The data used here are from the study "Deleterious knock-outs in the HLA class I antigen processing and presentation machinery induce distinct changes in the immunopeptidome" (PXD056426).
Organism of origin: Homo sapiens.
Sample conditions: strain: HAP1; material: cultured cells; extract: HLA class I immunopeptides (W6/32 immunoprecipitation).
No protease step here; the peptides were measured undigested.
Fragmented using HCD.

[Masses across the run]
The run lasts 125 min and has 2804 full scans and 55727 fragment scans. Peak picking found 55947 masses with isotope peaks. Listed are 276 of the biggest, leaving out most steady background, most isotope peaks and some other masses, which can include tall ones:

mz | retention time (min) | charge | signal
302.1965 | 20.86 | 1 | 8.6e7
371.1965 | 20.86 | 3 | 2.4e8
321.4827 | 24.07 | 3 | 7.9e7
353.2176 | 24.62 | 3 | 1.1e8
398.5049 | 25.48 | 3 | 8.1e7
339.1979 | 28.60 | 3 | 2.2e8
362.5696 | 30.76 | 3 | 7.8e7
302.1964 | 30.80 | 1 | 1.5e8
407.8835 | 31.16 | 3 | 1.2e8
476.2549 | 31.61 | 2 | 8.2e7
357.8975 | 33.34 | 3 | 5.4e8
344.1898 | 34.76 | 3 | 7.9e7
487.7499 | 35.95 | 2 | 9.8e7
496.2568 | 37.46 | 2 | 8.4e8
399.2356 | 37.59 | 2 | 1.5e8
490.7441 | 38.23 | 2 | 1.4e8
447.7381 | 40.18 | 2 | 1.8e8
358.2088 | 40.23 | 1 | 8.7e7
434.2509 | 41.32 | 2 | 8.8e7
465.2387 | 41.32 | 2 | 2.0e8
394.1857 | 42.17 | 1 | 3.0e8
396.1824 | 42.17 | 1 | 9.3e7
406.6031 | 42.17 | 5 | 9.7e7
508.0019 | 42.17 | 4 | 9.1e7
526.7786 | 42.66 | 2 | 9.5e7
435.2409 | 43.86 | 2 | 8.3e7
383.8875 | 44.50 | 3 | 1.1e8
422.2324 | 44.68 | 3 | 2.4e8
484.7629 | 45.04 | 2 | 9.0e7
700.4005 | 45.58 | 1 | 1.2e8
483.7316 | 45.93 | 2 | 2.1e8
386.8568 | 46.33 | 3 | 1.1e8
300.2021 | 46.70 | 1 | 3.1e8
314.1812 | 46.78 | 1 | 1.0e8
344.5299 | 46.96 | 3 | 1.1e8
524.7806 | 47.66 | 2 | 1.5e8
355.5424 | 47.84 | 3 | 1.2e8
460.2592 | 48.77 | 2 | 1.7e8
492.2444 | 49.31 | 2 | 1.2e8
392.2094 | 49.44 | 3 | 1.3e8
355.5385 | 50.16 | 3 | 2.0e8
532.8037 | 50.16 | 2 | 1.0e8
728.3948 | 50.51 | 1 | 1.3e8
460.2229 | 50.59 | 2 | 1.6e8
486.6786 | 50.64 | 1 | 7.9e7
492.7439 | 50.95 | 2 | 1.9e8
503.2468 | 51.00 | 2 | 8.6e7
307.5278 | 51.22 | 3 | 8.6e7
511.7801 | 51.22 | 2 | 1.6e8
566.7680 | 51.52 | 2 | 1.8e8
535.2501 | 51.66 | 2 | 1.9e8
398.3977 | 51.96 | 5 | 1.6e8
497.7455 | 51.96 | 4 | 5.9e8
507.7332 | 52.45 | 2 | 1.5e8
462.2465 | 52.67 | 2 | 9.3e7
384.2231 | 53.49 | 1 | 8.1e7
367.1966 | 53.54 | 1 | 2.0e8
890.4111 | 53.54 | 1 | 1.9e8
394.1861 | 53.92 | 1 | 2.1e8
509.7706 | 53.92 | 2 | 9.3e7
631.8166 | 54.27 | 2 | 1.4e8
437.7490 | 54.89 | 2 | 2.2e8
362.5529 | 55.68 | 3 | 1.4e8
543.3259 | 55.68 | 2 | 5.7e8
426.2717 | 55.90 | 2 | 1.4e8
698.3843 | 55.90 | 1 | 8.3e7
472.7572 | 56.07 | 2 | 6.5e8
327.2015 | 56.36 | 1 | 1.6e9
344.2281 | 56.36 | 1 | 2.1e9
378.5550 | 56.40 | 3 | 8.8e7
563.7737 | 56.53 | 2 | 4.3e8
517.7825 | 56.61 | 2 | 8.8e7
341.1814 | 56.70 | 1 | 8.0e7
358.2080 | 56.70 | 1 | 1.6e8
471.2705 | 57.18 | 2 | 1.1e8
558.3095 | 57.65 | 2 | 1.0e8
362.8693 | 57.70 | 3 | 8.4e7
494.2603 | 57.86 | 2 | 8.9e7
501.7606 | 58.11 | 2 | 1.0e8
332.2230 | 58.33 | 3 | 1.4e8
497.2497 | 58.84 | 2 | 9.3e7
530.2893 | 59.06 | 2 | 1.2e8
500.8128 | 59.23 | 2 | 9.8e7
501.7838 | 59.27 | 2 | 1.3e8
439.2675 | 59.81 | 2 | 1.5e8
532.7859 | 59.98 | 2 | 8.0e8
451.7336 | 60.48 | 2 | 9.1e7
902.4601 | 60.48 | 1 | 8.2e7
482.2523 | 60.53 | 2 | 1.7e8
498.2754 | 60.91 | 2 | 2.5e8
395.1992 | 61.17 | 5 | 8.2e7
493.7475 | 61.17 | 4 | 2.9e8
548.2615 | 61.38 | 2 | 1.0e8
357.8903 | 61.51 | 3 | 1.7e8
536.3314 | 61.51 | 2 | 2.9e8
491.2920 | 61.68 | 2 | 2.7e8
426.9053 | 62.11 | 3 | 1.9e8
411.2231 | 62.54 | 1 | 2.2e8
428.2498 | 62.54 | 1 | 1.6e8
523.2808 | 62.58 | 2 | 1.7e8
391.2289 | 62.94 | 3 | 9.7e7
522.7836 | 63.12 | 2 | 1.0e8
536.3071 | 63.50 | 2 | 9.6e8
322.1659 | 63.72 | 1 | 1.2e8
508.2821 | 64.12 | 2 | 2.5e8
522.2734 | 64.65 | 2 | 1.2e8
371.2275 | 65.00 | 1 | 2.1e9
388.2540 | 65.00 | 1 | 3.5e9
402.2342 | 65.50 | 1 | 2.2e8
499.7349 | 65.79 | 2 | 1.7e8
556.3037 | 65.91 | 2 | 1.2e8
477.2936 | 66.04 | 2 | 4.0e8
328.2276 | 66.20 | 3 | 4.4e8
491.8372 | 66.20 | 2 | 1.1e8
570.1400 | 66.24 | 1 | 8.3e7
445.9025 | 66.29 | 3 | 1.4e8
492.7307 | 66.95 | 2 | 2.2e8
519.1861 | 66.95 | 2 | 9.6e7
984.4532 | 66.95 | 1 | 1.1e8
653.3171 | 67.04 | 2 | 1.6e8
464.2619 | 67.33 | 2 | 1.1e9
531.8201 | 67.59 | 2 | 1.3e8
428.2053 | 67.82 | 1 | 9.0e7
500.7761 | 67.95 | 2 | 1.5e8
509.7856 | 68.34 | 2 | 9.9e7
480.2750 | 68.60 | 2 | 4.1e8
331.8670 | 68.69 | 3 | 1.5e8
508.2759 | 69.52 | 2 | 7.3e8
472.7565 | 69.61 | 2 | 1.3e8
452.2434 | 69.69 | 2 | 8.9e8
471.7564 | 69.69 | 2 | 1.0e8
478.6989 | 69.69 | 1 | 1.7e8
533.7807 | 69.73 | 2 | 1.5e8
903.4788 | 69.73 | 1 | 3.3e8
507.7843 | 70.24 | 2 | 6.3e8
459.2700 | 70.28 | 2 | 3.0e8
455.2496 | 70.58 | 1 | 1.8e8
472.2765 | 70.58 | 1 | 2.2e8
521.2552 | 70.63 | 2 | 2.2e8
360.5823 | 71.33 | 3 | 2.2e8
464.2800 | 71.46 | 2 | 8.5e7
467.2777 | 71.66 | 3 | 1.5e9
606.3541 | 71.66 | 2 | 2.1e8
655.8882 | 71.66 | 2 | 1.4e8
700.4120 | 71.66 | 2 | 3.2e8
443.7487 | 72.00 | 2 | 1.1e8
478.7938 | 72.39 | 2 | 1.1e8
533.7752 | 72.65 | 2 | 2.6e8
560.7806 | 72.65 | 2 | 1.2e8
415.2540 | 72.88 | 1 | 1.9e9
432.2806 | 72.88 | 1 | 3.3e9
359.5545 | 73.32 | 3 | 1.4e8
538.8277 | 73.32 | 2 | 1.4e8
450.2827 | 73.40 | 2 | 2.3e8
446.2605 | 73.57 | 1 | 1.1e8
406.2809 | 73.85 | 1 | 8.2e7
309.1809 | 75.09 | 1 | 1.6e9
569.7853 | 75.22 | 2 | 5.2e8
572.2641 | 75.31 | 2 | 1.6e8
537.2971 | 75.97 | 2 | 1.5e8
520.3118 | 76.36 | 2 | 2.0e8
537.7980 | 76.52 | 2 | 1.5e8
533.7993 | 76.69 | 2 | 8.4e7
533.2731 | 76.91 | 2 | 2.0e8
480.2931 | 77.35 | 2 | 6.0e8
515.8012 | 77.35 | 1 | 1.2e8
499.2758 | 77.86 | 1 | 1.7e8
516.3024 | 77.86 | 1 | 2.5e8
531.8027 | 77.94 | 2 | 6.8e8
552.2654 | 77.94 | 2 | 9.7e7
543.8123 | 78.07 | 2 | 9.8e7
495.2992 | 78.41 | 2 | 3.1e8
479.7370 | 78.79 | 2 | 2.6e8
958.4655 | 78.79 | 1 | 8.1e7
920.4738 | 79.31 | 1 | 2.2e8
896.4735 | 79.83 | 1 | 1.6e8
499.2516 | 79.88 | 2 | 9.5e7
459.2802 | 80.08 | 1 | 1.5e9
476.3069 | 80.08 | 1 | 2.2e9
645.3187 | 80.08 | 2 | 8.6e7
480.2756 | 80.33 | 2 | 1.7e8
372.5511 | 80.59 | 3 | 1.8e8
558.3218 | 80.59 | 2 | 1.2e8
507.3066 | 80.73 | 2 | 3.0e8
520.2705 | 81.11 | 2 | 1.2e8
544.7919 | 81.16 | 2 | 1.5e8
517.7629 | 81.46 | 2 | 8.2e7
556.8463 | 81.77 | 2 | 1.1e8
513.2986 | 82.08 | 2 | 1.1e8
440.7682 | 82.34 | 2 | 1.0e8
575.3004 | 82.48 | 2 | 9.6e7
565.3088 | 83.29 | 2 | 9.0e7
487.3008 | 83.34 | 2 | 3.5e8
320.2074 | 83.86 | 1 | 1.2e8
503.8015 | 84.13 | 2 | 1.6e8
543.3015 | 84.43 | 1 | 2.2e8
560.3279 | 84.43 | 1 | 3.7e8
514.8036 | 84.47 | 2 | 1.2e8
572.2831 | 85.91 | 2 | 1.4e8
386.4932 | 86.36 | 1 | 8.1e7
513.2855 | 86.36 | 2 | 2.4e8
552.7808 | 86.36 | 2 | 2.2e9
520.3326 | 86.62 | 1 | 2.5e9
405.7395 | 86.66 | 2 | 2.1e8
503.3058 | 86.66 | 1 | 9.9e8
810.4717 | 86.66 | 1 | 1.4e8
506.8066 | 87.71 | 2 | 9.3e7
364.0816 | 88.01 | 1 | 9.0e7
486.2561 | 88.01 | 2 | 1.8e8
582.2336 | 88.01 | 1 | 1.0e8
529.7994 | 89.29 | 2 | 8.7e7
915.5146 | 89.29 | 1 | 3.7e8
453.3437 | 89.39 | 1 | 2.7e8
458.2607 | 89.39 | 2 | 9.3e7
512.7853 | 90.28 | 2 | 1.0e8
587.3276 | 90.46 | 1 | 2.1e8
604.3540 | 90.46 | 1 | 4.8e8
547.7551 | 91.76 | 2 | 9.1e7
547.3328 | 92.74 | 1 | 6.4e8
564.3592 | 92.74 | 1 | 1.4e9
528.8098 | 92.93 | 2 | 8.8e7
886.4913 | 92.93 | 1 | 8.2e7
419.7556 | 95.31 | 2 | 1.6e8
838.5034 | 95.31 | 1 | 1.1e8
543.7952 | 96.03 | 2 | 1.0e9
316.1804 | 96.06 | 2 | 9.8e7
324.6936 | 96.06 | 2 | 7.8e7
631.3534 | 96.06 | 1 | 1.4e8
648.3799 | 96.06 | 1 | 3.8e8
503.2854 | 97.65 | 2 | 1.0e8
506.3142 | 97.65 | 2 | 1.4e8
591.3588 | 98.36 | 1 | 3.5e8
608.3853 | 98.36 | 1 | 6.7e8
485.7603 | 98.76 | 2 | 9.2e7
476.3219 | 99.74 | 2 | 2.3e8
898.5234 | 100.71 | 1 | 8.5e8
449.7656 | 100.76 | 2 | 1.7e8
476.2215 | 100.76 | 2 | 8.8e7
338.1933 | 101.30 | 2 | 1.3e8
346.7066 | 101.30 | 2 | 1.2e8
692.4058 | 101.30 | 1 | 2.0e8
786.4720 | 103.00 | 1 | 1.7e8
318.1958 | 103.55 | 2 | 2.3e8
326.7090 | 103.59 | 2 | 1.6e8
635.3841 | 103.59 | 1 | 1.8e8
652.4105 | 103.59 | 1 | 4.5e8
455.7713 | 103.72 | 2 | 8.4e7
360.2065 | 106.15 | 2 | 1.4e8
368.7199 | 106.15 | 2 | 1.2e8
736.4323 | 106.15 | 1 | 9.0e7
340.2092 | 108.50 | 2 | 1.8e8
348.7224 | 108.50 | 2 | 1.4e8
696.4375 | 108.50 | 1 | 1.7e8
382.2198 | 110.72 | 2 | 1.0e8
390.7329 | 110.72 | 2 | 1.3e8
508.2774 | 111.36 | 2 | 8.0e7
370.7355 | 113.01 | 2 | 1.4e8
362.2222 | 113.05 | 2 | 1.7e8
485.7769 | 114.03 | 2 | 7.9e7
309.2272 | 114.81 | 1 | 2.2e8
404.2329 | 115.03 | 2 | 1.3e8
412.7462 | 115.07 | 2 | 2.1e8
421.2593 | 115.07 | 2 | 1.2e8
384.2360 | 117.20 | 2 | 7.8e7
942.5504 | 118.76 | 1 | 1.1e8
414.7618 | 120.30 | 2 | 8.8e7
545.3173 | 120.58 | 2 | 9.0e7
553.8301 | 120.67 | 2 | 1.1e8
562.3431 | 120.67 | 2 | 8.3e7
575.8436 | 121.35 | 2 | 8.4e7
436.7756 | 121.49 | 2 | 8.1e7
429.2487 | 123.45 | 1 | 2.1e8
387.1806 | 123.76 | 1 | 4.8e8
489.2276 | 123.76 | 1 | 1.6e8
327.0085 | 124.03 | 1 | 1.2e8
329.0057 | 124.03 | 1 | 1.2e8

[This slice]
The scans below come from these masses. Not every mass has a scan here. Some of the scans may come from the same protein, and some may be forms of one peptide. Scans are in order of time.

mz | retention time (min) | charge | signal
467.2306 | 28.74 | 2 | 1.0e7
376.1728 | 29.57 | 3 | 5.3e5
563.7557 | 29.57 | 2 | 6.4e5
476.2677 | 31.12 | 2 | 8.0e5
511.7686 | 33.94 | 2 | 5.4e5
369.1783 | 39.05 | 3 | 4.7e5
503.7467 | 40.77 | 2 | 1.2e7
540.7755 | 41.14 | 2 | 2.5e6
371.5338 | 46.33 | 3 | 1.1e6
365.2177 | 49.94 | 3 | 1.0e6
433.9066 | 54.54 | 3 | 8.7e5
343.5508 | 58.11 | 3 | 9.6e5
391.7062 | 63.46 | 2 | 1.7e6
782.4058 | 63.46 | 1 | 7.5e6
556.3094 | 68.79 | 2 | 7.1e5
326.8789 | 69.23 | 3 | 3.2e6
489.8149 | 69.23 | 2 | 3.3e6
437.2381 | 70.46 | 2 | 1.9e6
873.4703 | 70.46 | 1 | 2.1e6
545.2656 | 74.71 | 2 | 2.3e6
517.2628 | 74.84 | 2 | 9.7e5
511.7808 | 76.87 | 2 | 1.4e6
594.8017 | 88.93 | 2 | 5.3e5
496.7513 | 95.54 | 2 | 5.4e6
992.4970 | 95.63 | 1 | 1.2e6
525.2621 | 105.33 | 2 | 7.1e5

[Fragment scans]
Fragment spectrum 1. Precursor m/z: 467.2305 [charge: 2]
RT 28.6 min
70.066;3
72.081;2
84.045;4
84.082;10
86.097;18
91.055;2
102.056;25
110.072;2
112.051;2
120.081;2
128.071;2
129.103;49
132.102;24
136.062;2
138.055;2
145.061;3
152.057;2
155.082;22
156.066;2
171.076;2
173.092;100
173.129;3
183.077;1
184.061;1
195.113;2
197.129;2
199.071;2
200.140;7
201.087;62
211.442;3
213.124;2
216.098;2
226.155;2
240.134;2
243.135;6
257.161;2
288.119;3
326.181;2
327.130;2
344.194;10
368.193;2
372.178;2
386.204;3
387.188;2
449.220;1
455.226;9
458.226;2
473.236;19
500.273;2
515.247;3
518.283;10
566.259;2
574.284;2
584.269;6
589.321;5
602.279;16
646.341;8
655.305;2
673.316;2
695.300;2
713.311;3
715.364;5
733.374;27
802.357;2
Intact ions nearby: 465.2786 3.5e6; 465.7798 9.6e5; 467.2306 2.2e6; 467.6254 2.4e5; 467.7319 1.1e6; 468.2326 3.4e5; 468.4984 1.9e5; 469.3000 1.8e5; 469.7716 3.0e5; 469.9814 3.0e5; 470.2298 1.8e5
Rank 1: AESGAKEEL
Confidence: near certain
Peak annotations: {"Imm-E-H2O": 84.045, "Imm-K-NH3": 84.082, "Imm-L/I": 86.097, "Imm-E": 102.056, "y1": 132.102, "internal SG": 145.061, "a2": 173.092, "b2-H2O": 183.077, "internal AK": 200.140, "b2": 201.087, "internal SGA": 216.098, "y2-H2O": 243.135, "internal GAK": 257.161, "b3": 288.119, "b4-H2O": 327.130, "internal SGAK": 344.194, "y3-H2O": 372.178, "internal GAKE": 386.204, "internal KEE": 387.188, "prec-H2O++": 458.226, "y4-H2O": 500.273, "y4": 518.283, "y5": 589.321, "y6": 646.341, "b7-H2O": 655.305, "b7": 673.316, "y7-H2O": 715.364, "y7": 733.374, "b8": 802.357}

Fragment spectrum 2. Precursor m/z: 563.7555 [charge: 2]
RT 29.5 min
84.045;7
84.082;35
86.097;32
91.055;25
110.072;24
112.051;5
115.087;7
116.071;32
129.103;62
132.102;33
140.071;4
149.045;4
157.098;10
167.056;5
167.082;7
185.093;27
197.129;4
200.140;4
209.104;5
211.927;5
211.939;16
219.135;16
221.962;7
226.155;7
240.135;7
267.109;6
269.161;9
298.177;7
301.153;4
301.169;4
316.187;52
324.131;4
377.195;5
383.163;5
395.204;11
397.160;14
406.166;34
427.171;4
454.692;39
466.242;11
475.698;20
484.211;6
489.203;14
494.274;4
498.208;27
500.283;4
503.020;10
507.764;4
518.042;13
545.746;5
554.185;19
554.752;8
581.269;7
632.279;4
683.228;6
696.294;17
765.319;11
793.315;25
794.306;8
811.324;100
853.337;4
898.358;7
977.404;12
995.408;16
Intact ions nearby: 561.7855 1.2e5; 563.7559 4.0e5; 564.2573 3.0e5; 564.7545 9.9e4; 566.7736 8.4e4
Rank 1: KEHADDDPSL
Confidence: near certain
Peak annotations: {"Imm-E-H2O": 84.045, "Imm-K-NH3": 84.082, "Imm-L/I": 86.097, "Imm-H": 110.072, "y1": 132.102, "internal PS-CO": 157.098, "internal PS-H2O": 167.082, "internal PS": 185.093, "internal HA": 209.104, "y2": 219.135, "b2-H2O": 240.135, "internal EH": 267.109, "y3-H2O": 298.177, "y3": 316.187, "internal HAD": 324.131, "b3-H2O": 377.195, "b3": 395.204, "b7-H2O++": 397.160, "b7++": 406.166, "b8++": 454.692, "b4": 466.242, "b9-H2O++": 489.203, "b9++": 498.208, "prec-H2O++": 554.752, "b5": 581.269, "b6": 696.294, "b7-H2O": 793.315, "b7": 811.324, "b9-H2O": 977.404, "b9": 995.408}

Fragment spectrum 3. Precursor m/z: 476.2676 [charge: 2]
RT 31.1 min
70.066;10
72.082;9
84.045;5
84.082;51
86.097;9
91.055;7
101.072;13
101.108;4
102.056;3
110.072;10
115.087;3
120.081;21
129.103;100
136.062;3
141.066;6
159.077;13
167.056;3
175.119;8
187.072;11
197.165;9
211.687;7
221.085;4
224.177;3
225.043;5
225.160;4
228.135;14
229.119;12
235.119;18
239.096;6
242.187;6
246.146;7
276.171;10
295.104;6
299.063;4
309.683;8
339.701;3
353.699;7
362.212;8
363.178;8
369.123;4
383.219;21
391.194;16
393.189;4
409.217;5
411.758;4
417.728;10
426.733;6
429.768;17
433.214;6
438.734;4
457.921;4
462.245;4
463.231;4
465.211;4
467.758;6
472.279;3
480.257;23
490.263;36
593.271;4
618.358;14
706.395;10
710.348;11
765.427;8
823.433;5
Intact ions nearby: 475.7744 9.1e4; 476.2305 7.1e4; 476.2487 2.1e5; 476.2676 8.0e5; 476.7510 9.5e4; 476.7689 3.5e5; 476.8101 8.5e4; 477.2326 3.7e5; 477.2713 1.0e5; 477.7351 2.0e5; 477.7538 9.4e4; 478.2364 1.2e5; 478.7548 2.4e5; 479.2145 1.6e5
Rank 1: KLTEPHQV
Confidence: near certain
Peak annotations: {"Imm-P": 70.066, "Imm-V": 72.082, "Imm-E-H2O": 84.045, "Imm-K-NH3": 84.082, "Imm-L/I": 86.097, "Imm-Q": 101.072, "a1": 101.108, "Imm-E": 102.056, "Imm-H": 110.072, "b2-H2O": 224.177, "b2-NH3": 225.160, "y2-H2O": 228.135, "y2-NH3": 229.119, "b2": 242.187, "y2": 246.146, "b6++": 353.699, "internal PHQ": 363.178, "b7-NH3++": 409.217, "b7++": 417.728, "y4-H2O": 462.245, "y4-NH3": 463.231, "internal TEPH": 465.211, "prec-NH3++": 467.758, "b4": 472.279, "y4": 480.257, "b6": 706.395, "y6": 710.348, "y7": 823.433}

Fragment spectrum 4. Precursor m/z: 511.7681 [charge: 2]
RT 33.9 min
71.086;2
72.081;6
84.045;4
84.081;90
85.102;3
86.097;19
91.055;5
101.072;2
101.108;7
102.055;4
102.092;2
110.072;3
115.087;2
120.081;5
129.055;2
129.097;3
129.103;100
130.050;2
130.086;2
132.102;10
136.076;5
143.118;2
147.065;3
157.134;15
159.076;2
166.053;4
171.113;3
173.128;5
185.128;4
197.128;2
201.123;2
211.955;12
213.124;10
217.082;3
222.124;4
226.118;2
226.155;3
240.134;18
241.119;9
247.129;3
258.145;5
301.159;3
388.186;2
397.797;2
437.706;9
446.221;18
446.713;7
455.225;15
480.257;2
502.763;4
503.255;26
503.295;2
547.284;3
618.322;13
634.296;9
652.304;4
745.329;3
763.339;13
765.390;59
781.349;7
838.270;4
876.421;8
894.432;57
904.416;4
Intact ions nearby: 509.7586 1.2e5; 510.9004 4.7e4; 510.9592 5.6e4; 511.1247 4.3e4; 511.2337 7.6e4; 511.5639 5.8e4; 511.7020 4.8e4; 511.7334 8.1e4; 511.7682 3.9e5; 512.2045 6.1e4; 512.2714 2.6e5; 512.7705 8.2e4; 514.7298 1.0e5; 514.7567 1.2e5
Rank 1: KEFARGSDL
Confidence: near certain
Peak annotations: {"Imm-E-H2O": 84.045, "Imm-K-NH3": 84.081, "Imm-L/I": 86.097, "a1": 101.108, "Imm-E": 102.055, "Imm-F": 120.081, "y1": 132.102, "b2-H2O": 240.134, "b2-NH3": 241.119, "y2": 247.129, "b2": 258.145, "b3-NH3": 388.186, "b8-NH3++": 437.706, "b8++": 446.221, "prec-H2O++": 502.763, "prec-NH3++": 503.255, "y5": 547.284, "y6": 618.322, "y7": 765.390, "y8-H2O": 876.421, "y8": 894.432}

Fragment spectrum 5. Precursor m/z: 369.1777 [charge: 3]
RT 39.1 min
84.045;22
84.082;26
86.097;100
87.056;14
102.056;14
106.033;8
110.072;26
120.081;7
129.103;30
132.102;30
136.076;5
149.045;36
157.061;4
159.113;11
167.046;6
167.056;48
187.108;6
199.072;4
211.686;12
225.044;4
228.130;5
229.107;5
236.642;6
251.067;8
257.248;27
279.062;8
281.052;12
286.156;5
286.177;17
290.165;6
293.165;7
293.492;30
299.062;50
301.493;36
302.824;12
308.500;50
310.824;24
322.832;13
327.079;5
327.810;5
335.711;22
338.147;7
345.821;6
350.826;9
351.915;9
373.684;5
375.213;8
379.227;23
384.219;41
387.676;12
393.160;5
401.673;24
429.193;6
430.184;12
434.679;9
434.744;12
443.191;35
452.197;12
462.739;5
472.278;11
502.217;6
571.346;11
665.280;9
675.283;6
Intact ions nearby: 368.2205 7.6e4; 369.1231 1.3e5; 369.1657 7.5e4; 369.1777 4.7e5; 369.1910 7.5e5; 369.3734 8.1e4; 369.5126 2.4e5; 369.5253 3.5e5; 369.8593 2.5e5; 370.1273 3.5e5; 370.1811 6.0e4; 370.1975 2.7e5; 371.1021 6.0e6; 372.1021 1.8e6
Rank 1: KEEDYHTAL
Confidence: near certain
Peak annotations: {"Imm-E-H2O": 84.045, "Imm-K-NH3": 84.082, "Imm-L/I": 86.097, "Imm-E": 102.056, "Imm-H": 110.072, "y1": 132.102, "Imm-Y": 136.076, "y3-H2O": 286.177, "b6-NH3++": 393.160, "b6++": 401.673, "b7-H2O++": 443.191, "b7++": 452.197, "b4": 502.217, "b5": 665.280}

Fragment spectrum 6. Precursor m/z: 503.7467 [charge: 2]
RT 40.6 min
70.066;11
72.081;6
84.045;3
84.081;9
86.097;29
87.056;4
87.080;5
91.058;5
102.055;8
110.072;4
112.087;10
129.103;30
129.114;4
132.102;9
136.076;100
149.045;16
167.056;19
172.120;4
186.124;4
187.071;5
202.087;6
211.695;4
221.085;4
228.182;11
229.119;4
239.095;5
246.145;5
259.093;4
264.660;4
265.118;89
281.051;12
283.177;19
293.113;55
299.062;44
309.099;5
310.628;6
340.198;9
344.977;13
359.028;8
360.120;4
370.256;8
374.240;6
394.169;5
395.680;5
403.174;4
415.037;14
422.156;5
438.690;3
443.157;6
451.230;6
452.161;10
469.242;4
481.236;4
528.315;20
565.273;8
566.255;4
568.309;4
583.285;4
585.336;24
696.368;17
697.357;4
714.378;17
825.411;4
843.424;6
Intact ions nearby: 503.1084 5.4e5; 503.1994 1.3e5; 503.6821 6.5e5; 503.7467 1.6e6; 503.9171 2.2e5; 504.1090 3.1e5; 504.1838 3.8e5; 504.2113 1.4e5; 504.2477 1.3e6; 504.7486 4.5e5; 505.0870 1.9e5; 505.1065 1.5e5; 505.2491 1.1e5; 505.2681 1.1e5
Rank 1: YEEGPGKNL
Confidence: near certain
Peak annotations: {"Imm-P": 70.066, "Imm-E-H2O": 84.045, "Imm-K-NH3": 84.081, "Imm-L/I": 86.097, "Imm-N": 87.056, "Imm-E": 102.055, "y1": 132.102, "Imm-Y": 136.076, "internal GK": 186.124, "internal EG": 187.071, "y2-NH3": 229.119, "y2": 246.145, "internal EE": 259.093, "y5++": 264.660, "a2": 265.118, "internal PGK": 283.177, "b2": 293.113, "internal GPGK": 340.198, "y3": 374.240, "b3": 422.156, "y5": 528.315, "y6-NH3": 568.309, "y6": 585.336, "y7-H2O": 696.368, "y7-NH3": 697.357, "y7": 714.378, "y8-H2O": 825.411, "y8": 843.424}

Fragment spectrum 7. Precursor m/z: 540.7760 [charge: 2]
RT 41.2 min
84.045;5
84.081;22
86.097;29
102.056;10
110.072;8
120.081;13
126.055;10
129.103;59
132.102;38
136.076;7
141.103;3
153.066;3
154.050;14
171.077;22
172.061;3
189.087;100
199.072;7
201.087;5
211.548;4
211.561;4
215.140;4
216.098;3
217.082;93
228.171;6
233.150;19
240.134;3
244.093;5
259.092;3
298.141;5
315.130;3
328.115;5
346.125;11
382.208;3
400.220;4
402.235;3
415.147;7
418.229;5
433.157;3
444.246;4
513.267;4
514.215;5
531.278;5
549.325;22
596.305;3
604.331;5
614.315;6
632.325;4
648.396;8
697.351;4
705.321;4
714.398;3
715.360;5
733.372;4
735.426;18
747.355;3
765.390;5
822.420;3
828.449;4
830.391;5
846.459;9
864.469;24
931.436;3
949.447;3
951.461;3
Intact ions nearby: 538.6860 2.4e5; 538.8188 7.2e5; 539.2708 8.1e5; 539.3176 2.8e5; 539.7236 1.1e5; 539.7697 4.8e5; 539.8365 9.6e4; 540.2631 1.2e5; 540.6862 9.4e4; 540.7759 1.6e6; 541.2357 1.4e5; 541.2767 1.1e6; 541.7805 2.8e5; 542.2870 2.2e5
Rank 1: SEESVKSTTL
Confidence: near certain
Peak annotations: {"Imm-E-H2O": 84.045, "Imm-K-NH3": 84.081, "Imm-L/I": 86.097, "Imm-E": 102.056, "y1": 132.102, "a2": 189.087, "b2-H2O": 199.072, "y2-H2O": 215.140, "b2": 217.082, "internal VK": 228.171, "y2": 233.150, "internal EE": 259.092, "b3-H2O": 328.115, "b3": 346.125, "internal SVKS": 402.235, "b4-H2O": 415.147, "internal KSTT": 418.229, "b4": 433.157, "internal ESVK": 444.246, "b5-H2O": 514.215, "y5": 549.325, "y6": 648.396, "y7": 735.426, "b7": 747.355, "b8-H2O": 830.391, "y8-H2O": 846.459, "y8": 864.469, "b9-H2O": 931.436, "b9": 949.447}

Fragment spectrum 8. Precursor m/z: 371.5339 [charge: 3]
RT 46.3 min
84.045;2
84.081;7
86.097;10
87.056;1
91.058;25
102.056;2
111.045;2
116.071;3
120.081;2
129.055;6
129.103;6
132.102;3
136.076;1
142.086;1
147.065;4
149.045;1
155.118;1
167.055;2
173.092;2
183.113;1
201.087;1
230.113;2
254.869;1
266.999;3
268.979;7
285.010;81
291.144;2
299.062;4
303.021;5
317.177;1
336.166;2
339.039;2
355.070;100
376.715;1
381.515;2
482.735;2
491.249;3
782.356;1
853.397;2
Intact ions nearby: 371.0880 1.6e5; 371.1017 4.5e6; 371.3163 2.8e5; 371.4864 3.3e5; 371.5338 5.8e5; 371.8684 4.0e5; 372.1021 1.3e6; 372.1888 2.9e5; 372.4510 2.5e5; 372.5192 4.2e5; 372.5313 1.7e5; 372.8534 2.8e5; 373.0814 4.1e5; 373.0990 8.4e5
Rank 1: KAYNRFSNL
Confidence: toss-up
Peak annotations: {"Imm-K-NH3": 84.081, "Imm-L/I": 86.097, "Imm-N": 87.056, "Imm-F": 120.081, "y1": 132.102, "Imm-Y": 136.076, "b2-NH3": 183.113, "b5++": 317.177, "b8-NH3++": 482.735, "b8++": 491.249}

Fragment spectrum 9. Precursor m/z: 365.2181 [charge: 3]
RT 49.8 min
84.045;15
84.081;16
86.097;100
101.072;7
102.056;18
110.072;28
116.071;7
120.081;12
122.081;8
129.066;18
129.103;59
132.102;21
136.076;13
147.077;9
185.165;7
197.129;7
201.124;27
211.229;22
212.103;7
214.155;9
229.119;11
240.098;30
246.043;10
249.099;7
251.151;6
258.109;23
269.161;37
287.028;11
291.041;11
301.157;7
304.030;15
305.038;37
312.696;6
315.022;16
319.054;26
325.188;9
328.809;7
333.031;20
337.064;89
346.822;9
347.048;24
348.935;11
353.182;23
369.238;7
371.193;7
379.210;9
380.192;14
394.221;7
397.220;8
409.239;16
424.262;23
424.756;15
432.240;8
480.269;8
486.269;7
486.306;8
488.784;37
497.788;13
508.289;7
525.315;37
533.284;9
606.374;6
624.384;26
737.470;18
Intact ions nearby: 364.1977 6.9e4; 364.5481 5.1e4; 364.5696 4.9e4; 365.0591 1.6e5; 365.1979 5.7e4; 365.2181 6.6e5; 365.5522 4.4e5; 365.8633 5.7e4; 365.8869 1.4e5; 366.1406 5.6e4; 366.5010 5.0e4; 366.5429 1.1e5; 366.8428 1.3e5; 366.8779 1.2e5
Rank 1: VEQLVKQHL
Confidence: near certain
Peak annotations: {"Imm-E-H2O": 84.045, "Imm-K-NH3": 84.081, "Imm-L/I": 86.097, "Imm-Q": 101.072, "Imm-E": 102.056, "Imm-H": 110.072, "y1": 132.102, "a2": 201.124, "b2": 229.119, "y2-H2O": 251.151, "y2": 269.161, "y5++": 312.696, "internal EQL-H2O": 353.182, "y6++": 369.238, "internal EQL": 371.193, "y3-H2O": 379.210, "y3-NH3": 380.192, "internal KQH": 394.221, "y3": 397.220, "y7-NH3++": 424.756, "y8-H2O++": 488.784, "y8++": 497.788, "y4-NH3": 508.289, "y4": 525.315, "y5": 624.384, "y6": 737.470}

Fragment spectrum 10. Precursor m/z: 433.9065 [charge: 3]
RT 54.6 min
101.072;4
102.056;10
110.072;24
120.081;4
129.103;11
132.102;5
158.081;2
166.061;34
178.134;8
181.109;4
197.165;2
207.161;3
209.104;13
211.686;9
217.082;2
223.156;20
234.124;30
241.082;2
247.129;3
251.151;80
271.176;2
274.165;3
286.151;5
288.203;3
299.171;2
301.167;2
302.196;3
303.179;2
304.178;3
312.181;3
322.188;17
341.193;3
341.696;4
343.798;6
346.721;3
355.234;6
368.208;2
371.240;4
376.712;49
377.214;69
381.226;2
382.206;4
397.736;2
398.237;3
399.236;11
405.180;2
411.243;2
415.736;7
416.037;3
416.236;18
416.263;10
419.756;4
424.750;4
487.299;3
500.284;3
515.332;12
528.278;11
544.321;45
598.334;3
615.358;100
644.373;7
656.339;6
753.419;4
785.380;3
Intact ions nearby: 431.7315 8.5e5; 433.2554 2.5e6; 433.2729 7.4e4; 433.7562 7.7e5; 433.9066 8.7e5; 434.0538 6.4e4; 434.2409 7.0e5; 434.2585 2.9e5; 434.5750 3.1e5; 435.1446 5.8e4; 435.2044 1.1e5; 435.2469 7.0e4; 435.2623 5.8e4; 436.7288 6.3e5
Rank 1: RELEQEVQRL
Confidence: very likely
Peak annotations: {"Imm-Q": 101.072, "Imm-E": 102.056, "y1": 132.102, "y2-NH3": 271.176, "b2": 286.151, "y2": 288.203, "a3": 371.240, "b3-H2O": 381.226, "b3-NH3": 382.206, "b3": 399.236, "y3": 416.263, "a4": 500.284, "y4": 515.332, "b4": 528.278, "y5": 644.373, "b5": 656.339, "b6": 785.380}

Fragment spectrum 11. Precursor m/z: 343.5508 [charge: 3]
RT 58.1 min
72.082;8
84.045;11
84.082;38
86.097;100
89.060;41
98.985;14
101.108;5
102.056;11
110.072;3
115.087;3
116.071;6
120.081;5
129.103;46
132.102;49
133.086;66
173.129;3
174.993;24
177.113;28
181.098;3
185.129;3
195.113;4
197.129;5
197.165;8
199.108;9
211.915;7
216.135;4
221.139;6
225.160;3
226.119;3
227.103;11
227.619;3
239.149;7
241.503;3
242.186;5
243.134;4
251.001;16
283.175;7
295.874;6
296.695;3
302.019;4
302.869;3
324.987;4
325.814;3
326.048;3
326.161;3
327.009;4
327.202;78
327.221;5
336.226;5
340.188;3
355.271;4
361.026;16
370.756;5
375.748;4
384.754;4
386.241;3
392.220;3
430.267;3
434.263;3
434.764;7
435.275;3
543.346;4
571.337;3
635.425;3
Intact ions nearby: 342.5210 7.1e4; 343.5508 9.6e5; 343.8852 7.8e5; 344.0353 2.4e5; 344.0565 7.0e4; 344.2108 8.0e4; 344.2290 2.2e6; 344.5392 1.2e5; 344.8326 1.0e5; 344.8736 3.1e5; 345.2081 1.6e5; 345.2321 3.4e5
Rank 1: KLIKTSPEL
Confidence: likely
Alternative assignments: KLLSKTPEL (long shot)
More than one peptide fits the precursor and some of the fragments.
Peak annotations, taking the likeliest candidate: {"Imm-E-H2O": 84.045, "Imm-K-NH3": 84.082, "Imm-L/I": 86.097, "a1": 101.108, "Imm-E": 102.056, "y1": 132.102, "b2-NH3": 225.160, "b2": 242.186, "y2-H2O": 243.134, "b6-H2O++": 327.221, "b6++": 336.226, "y3-H2O": 340.188, "b3": 355.271, "b7-H2O++": 375.748, "b7++": 384.754, "internal IKTS": 430.267}

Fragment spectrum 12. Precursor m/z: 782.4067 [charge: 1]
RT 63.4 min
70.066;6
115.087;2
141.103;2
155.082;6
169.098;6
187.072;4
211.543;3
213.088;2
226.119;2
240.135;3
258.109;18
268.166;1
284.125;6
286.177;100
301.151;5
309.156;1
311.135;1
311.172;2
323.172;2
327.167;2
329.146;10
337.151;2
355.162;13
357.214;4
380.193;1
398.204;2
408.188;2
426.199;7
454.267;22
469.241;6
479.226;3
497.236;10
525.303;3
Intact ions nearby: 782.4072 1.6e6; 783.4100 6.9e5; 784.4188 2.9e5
Rank 1: GEAAPAPGL
Confidence: near certain
Peak annotations: {"Imm-P": 70.066, "internal AP-CO": 141.103, "internal PG": 155.082, "internal AP": 169.098, "b2": 187.072, "internal APG": 226.119, "internal AAP": 240.135, "b3": 258.109, "y3-H2O": 268.166, "y3": 286.177, "a4": 301.151, "b4-H2O": 311.135, "internal AAPA": 311.172, "internal PAPG": 323.172, "b4": 329.146, "y4": 357.214, "a5": 398.204, "b5-H2O": 408.188, "b5": 426.199, "y5": 454.267, "a6": 469.241, "b6-H2O": 479.226, "b6": 497.236, "y6": 525.303}

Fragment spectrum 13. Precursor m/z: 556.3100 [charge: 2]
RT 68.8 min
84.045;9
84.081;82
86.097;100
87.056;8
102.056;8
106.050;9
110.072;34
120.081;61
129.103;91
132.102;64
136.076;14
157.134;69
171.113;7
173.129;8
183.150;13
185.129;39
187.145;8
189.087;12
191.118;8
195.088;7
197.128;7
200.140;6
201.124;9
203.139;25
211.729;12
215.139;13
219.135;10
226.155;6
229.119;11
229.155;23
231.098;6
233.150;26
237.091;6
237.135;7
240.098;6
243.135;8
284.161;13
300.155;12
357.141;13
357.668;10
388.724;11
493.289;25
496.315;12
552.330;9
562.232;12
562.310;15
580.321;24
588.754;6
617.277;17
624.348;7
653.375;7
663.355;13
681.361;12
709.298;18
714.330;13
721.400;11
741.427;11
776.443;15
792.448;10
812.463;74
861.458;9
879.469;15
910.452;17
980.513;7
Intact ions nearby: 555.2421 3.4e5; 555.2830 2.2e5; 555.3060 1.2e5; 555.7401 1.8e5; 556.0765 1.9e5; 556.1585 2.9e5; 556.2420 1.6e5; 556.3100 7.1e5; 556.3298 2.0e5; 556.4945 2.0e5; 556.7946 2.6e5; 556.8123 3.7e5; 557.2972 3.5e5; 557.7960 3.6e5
Rank 1: ALDPRAPASTL
Confidence: near certain
Peak annotations: {"Imm-L/I": 86.097, "y1": 132.102, "a2": 157.134, "b2": 185.129, "y2-H2O": 215.139, "y2": 233.150, "b3": 300.155, "internal PRAPA": 493.289, "internal PRAPAS": 580.321, "b6": 624.348, "b7": 721.400, "y8": 812.463, "b9-H2O": 861.458, "b9": 879.469, "b10": 980.513}

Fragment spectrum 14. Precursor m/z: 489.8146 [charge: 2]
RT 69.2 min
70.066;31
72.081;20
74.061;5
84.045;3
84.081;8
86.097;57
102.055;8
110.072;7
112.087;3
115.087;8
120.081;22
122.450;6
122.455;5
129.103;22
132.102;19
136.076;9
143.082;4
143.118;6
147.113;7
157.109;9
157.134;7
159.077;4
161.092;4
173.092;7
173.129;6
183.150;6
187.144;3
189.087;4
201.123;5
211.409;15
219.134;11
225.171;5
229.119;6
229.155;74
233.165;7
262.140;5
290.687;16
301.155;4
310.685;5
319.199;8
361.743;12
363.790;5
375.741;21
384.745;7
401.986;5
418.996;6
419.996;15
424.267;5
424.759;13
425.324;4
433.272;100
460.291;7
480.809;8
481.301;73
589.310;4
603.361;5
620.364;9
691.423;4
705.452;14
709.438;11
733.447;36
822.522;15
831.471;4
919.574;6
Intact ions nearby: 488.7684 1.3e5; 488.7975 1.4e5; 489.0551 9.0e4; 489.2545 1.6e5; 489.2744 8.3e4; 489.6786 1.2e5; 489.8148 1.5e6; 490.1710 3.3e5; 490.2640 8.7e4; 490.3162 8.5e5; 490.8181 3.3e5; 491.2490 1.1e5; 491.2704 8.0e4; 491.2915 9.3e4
Rank 1: RLGPRGLPL
Confidence: near certain
Peak annotations: {"Imm-P": 70.066, "Imm-L/I": 86.097, "Imm-R-NH3": 112.087, "y1": 132.102, "y2": 229.155, "b5++": 290.687, "b6-NH3++": 310.685, "b6++": 319.199, "b7++": 375.741, "b4": 424.267, "prec-H2O++": 480.809, "prec-NH3++": 481.301, "b6-NH3": 620.364, "y7": 709.438, "b7-NH3": 733.447, "y8": 822.522}

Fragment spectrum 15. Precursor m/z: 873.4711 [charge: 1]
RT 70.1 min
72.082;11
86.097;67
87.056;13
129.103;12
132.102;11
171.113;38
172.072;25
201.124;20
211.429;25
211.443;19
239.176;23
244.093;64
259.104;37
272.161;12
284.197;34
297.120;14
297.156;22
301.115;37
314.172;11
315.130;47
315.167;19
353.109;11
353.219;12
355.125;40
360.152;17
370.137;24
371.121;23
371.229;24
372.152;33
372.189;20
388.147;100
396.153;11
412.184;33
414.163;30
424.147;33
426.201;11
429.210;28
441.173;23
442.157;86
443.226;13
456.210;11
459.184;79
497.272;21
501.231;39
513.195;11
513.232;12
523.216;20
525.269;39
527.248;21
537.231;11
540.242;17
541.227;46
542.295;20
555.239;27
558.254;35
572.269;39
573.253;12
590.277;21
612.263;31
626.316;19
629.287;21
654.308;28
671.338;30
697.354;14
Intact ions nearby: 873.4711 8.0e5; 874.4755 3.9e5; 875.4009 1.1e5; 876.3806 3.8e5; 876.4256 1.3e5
Rank 1: VAISGNEAL
Confidence: very likely
Peak annotations: {"Imm-V": 72.082, "Imm-L/I": 86.097, "Imm-N": 87.056, "y1": 132.102, "b2": 171.113, "internal SGN": 259.104, "internal AIS": 272.161, "b3": 284.197, "internal NEA-H2O": 297.120, "internal GNE": 301.115, "y3-H2O": 314.172, "internal NEA": 315.130, "b4-H2O": 353.219, "b4": 371.229, "internal GNEA": 372.152, "internal ISGN": 372.189, "internal SGNE": 388.147, "b6-NH3": 525.269, "b6": 542.295, "y6-H2O": 572.269, "y6-NH3": 573.253, "y6": 590.277, "b7-NH3": 654.308, "b7": 671.338}

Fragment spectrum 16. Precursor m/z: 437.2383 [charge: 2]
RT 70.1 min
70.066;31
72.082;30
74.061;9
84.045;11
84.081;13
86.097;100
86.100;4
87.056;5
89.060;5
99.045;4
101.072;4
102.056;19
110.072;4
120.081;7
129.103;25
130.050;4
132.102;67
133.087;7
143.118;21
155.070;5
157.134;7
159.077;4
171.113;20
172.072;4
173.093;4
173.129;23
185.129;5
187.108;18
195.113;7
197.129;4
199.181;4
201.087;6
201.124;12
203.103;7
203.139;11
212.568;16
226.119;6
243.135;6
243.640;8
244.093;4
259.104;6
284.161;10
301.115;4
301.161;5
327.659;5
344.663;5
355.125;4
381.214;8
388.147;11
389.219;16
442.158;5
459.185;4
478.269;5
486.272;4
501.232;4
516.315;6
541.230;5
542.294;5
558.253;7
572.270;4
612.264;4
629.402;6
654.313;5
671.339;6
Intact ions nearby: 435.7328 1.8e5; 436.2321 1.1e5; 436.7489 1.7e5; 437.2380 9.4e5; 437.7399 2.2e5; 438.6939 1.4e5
Same neutral mass as scan 15, in a different charge state and at about the same time. Shared peaks include scan 15's b2, b6, b7 and y1.
Rank 1: VAISGNEAL
Confidence: likely
Peak annotations: {"Imm-V": 72.082, "Imm-E-H2O": 84.045, "Imm-L/I": 86.097, "Imm-N": 87.056, "Imm-E": 102.056, "y1": 132.102, "a2": 143.118, "b2": 171.113, "y2-H2O": 185.129, "y2": 203.139, "internal SGN": 259.104, "internal GNE": 301.115, "internal SGNE": 388.147, "b6": 542.294, "y6-H2O": 572.270, "b7-NH3": 654.313, "b7": 671.339}

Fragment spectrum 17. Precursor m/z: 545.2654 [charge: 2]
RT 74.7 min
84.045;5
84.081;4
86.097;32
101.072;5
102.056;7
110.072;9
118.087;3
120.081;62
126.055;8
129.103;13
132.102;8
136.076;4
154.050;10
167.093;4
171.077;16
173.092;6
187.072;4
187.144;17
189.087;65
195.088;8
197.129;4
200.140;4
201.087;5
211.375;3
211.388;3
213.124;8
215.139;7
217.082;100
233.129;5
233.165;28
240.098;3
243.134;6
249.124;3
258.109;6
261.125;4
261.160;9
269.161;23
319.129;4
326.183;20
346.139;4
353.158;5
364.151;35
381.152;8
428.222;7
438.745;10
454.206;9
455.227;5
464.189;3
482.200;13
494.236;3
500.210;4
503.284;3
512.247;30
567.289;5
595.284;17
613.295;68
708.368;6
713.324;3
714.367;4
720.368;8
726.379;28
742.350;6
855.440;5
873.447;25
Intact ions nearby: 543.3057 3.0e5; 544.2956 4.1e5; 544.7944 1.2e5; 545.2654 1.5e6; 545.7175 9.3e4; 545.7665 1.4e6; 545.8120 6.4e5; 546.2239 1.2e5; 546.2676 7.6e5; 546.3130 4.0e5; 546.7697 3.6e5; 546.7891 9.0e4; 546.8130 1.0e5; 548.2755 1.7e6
Rank 1: SEFLTGEGHL
Confidence: near certain
Peak annotations: {"Imm-E-H2O": 84.045, "Imm-L/I": 86.097, "Imm-E": 102.056, "Imm-H": 110.072, "Imm-F": 120.081, "y1": 132.102, "internal GH-CO": 167.093, "internal GE": 187.072, "internal LT-CO": 187.144, "a2": 189.087, "internal GH": 195.088, "internal LT-H2O": 197.129, "internal LT": 215.139, "b2": 217.082, "internal FL-CO": 233.165, "internal FL": 261.160, "y2": 269.161, "y3": 326.183, "b3-H2O": 346.139, "b3": 364.151, "internal GEGH": 381.152, "y8-H2O++": 428.222, "y4": 455.227, "y5-H2O": 494.236, "y5": 512.247, "y6-H2O": 595.284, "y6": 613.295, "y7-H2O": 708.368, "y7": 726.379, "y8-H2O": 855.440, "y8": 873.447}

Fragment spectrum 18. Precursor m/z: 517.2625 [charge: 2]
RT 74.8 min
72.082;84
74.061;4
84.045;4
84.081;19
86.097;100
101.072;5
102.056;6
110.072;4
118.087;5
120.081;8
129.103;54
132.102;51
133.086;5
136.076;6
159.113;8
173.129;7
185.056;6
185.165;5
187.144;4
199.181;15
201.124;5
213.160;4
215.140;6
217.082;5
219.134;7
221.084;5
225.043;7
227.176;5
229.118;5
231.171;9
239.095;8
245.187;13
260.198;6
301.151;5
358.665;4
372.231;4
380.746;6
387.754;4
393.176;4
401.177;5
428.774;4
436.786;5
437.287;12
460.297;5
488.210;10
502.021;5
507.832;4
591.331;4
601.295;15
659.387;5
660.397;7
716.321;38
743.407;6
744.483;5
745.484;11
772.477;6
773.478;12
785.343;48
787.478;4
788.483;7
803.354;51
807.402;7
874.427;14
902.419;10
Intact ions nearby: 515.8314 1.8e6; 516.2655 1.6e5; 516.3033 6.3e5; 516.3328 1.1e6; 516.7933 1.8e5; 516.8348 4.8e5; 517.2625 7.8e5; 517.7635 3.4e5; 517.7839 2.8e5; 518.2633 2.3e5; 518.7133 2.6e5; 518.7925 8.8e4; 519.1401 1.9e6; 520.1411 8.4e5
Rank 1: REDSLDSVL
Confidence: near certain
Peak annotations: {"Imm-V": 72.082, "Imm-E-H2O": 84.045, "Imm-L/I": 86.097, "Imm-E": 102.056, "y1": 132.102, "internal SL-CO": 173.129, "internal SL": 201.124, "y2-H2O": 213.160, "internal LD": 229.118, "y2": 231.171, "b5++": 301.151, "b6++": 358.665, "b7-H2O++": 393.176, "b3": 401.177, "b4": 488.210, "b5": 601.295, "b6": 716.321, "b7-H2O": 785.343, "b7": 803.354, "a8": 874.427, "b8": 902.419}

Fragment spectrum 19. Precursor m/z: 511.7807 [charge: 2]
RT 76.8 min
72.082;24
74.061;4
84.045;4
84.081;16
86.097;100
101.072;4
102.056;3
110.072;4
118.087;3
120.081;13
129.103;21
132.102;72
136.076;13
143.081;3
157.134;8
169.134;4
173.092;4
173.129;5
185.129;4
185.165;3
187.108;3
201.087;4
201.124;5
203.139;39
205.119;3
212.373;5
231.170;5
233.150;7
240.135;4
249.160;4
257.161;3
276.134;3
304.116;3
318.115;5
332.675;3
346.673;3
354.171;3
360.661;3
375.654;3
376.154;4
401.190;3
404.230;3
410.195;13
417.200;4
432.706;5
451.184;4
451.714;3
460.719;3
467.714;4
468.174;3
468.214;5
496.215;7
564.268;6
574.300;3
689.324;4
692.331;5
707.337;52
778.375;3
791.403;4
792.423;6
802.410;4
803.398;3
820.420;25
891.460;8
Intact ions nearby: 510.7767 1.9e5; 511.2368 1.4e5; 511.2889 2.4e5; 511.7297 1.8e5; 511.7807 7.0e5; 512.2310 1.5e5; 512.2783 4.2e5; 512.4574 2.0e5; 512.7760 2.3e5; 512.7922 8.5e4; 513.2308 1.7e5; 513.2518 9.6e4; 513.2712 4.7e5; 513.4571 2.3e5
Rank 1: KQFTSDIAL
Confidence: near certain
Peak annotations: {"Imm-T": 74.061, "Imm-Q-NH3": 84.045, "Imm-K-NH3": 84.081, "Imm-L/I": 86.097, "Imm-Q": 101.072, "Imm-F": 120.081, "y1": 132.102, "y2-H2O": 185.129, "y2": 203.139, "b2-NH3": 240.135, "b2": 257.161, "internal QF": 276.134, "internal TSD": 304.116, "b6++": 354.171, "b3": 404.230, "internal TSDI": 417.200, "internal FTSD": 451.184, "b5-H2O": 574.300, "b6-H2O": 689.324, "b6": 707.337, "a7": 792.423, "b7-H2O": 802.410, "b7-NH3": 803.398, "b7": 820.420, "b8": 891.460}

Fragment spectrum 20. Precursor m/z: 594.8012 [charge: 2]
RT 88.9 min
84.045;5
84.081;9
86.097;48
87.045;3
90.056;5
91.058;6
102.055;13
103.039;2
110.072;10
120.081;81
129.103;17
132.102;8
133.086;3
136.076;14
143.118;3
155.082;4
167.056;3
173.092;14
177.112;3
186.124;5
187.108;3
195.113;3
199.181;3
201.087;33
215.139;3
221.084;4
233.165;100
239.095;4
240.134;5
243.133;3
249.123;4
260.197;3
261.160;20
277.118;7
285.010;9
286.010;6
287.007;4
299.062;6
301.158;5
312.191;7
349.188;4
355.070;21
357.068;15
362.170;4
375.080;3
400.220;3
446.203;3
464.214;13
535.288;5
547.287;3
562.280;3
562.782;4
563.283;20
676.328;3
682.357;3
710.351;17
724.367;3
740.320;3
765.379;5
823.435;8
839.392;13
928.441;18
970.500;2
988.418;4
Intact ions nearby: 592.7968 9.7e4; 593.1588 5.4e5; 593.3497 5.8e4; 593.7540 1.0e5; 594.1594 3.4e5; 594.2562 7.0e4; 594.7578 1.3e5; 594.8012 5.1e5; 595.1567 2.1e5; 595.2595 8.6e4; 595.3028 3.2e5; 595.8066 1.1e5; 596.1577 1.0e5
Rank 1: FIYGKDVFEA
Confidence: near certain
Peak annotations: {"Imm-E-H2O": 84.045, "Imm-K-NH3": 84.081, "Imm-L/I": 86.097, "y1": 90.056, "Imm-E": 102.055, "Imm-F": 120.081, "Imm-Y": 136.076, "internal GK": 186.124, "y2-H2O": 201.087, "a2": 233.165, "internal FE-CO": 249.123, "b2": 261.160, "internal FE": 277.118, "internal YGK": 349.188, "internal DVF": 362.170, "internal GKDV": 400.220, "internal YGKD": 464.214, "b6": 724.367, "y7": 765.379, "b7": 823.435, "y8": 928.441, "b8": 970.500}

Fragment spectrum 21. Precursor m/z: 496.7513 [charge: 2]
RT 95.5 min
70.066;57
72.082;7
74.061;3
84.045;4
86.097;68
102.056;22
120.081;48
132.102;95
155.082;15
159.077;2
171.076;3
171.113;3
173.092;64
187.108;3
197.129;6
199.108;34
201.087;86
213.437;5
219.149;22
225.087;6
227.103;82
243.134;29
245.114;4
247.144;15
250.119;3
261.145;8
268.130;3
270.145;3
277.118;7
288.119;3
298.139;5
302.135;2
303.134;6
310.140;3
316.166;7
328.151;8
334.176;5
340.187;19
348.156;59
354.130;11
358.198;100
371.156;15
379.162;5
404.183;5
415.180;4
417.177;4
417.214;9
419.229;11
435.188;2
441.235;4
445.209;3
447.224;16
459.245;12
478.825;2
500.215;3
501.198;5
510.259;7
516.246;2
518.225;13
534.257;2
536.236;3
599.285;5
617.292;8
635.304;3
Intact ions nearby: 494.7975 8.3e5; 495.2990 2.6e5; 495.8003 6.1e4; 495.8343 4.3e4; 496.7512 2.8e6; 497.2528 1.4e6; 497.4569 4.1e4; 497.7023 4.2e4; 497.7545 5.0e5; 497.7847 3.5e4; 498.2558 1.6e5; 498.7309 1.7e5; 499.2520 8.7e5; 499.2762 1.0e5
Rank 1: AEFVSTPEL
Confidence: near certain
Peak annotations: {"Imm-P": 70.066, "Imm-V": 72.082, "Imm-T": 74.061, "Imm-E-H2O": 84.045, "Imm-L/I": 86.097, "Imm-E": 102.056, "Imm-F": 120.081, "y1": 132.102, "internal TP-CO": 171.113, "a2": 173.092, "internal VS": 187.108, "internal TP": 199.108, "b2": 201.087, "internal FV-CO": 219.149, "internal PE": 227.103, "y2-H2O": 243.134, "internal FV": 247.144, "y2": 261.145, "internal EF": 277.118, "internal TPE-H2O": 310.140, "internal FVS-H2O": 316.166, "internal TPE": 328.151, "internal FVS": 334.176, "y3-H2O": 340.187, "b3": 348.156, "y3": 358.198, "internal STPE": 415.180, "a4": 419.229, "y4-H2O": 441.235, "b4": 447.224, "y4": 459.245, "b5-H2O": 516.246, "b5": 534.257, "b6-H2O": 617.292, "b6": 635.304}

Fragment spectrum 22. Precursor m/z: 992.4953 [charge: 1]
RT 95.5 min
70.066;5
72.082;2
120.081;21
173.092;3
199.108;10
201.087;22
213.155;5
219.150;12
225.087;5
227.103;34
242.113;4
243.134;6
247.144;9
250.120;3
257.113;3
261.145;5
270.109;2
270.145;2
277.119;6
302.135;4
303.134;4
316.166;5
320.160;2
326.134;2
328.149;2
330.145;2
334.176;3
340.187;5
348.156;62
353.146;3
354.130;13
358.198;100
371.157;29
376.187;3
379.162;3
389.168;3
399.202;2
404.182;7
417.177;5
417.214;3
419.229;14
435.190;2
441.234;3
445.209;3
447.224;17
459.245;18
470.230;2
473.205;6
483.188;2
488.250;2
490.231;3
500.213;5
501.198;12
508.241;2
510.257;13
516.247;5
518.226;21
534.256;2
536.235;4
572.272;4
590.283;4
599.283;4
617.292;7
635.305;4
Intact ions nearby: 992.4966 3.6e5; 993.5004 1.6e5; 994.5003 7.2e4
Same neutral mass as scan 21, at another charge and at about the same time. The peaks in common include that scan's b2, b3, b4, b5, b6, y2, y3 and y4.
Rank 1: AEFVSTPEL
Confidence: near certain
Peak annotations: {"Imm-P": 70.066, "Imm-V": 72.082, "Imm-F": 120.081, "a2": 173.092, "internal TP": 199.108, "b2": 201.087, "internal FV-CO": 219.150, "internal PE": 227.103, "y2-H2O": 243.134, "internal FV": 247.144, "y2": 261.145, "internal EF": 277.119, "internal FVS-H2O": 316.166, "a3": 320.160, "internal TPE": 328.149, "internal FVS": 334.176, "y3-H2O": 340.187, "b3": 348.156, "y3": 358.198, "internal EFV": 376.187, "a4": 419.229, "y4-H2O": 441.234, "b4": 447.224, "y4": 459.245, "b5-H2O": 516.247, "b5": 534.256, "b6-H2O": 617.292, "b6": 635.305}

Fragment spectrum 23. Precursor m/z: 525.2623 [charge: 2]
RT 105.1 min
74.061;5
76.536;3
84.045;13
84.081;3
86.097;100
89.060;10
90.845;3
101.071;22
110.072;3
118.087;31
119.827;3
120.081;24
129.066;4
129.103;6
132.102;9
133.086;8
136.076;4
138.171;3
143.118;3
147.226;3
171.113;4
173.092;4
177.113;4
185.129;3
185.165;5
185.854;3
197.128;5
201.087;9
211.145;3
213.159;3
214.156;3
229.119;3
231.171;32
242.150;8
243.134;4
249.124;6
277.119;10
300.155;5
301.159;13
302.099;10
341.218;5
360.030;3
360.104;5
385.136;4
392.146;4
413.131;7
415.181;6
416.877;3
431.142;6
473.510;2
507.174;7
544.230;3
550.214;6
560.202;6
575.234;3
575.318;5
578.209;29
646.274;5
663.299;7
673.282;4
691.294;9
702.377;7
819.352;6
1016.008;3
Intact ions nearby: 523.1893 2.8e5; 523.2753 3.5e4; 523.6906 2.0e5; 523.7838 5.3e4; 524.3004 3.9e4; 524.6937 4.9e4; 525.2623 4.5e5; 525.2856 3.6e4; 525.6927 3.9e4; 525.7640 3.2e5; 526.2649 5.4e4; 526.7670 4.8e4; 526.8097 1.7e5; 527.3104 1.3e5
Rank 1: FEDDAIQLV
Confidence: near certain
Peak annotations: {"Imm-E-H2O": 84.045, "Imm-L/I": 86.097, "Imm-Q": 101.071, "y1": 118.087, "Imm-F": 120.081, "internal AI": 185.129, "y2-H2O": 213.159, "internal IQ-CO": 214.156, "y2": 231.171, "internal IQ": 242.150, "a2": 249.124, "b2": 277.119, "internal DAI": 300.155, "internal DDA": 302.099, "y3-H2O": 341.218, "internal EDD": 360.104, "b3": 392.146, "internal DDAI": 415.181, "internal EDDA": 431.142, "b4": 507.174, "a5": 550.214, "b5-H2O": 560.202, "b5": 578.209, "a6": 663.299, "b6-H2O": 673.282, "b6": 691.294, "b7": 819.352}

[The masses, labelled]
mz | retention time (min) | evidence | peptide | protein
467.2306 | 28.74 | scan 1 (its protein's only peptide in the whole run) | AESGAKEEL | MARCKS (rests on one peptide)
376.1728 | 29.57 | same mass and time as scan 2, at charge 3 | KEHADDDPSL | KDM2B
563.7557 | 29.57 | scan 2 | KEHADDDPSL | KDM2B
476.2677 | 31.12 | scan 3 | KLTEPHQV | ORC1
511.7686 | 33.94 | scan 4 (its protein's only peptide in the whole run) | KEFARGSDL | ZNF48 (rests on one peptide)
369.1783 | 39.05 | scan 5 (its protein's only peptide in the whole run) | KEEDYHTAL | FYCO1 (rests on one peptide)
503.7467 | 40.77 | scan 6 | YEEGPGKNL | COX7C
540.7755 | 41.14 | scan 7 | SEESVKSTTL | KDM2B
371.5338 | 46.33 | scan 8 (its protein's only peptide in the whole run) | KAYNRFSNL (uncertain) | ZNF107, if the peptide is right (rests on one peptide)
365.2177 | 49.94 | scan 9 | VEQLVKQHL | KNTC1
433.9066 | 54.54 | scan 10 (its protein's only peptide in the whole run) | RELEQEVQRL | PUS3 (rests on one peptide)
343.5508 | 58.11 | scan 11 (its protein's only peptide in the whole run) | KLIKTSPEL (uncertain) | TTL, if the peptide is right (rests on one peptide)
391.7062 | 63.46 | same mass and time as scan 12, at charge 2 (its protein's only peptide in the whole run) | GEAAPAPGL | DMRTA2 (rests on one peptide)
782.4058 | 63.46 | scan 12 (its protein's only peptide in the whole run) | GEAAPAPGL | DMRTA2 (rests on one peptide)
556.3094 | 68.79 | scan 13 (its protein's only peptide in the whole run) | ALDPRAPASTL | FBXW11 (rests on one peptide)
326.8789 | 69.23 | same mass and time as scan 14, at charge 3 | RLGPRGLPL | ITGAV
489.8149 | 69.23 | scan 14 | RLGPRGLPL | ITGAV
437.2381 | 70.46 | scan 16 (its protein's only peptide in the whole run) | VAISGNEAL (uncertain) | ZFHX4, if the peptide is right (rests on one peptide)
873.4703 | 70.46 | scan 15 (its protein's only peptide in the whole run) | VAISGNEAL | ZFHX4 (rests on one peptide)
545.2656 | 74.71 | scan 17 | SEFLTGEGHL | ZYG11B
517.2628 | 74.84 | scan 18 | REDSLDSVL | CUL4B (or a close relative)
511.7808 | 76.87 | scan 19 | KQFTSDIAL | ZYG11B
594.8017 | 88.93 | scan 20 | FIYGKDVFEA | CUL4B
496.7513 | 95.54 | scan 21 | AEFVSTPEL | GRHPR
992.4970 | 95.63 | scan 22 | AEFVSTPEL | GRHPR
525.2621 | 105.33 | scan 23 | FEDDAIQLV | ORC1

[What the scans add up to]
- Scans 2 and 7: 2 peptides of Lysine-specific demethylase 2B (KDM2B, Q8NHM5). These scans cover residues 477-486 and 553-562 of its 1336 residues.
- Scans 3 and 23: 2 peptides of Origin recognition complex subunit 1 (ORC1, Q13415). These scans cover residues 572-579 and 700-708 of its 861 residues.
- Scans 17 and 19: 2 peptides of Protein zyg-11 homolog B (ZYG11B, Q9C0D3). These scans cover residues 248-256 and 307-316 of its 744 residues.
- Scans 18 and 20: 2 peptides of Cullin-4B (CUL4B, Q13620). These scans cover residues 276-284 and 596-605 of its 913 residues. 1 of the peptides could also come from a close relative.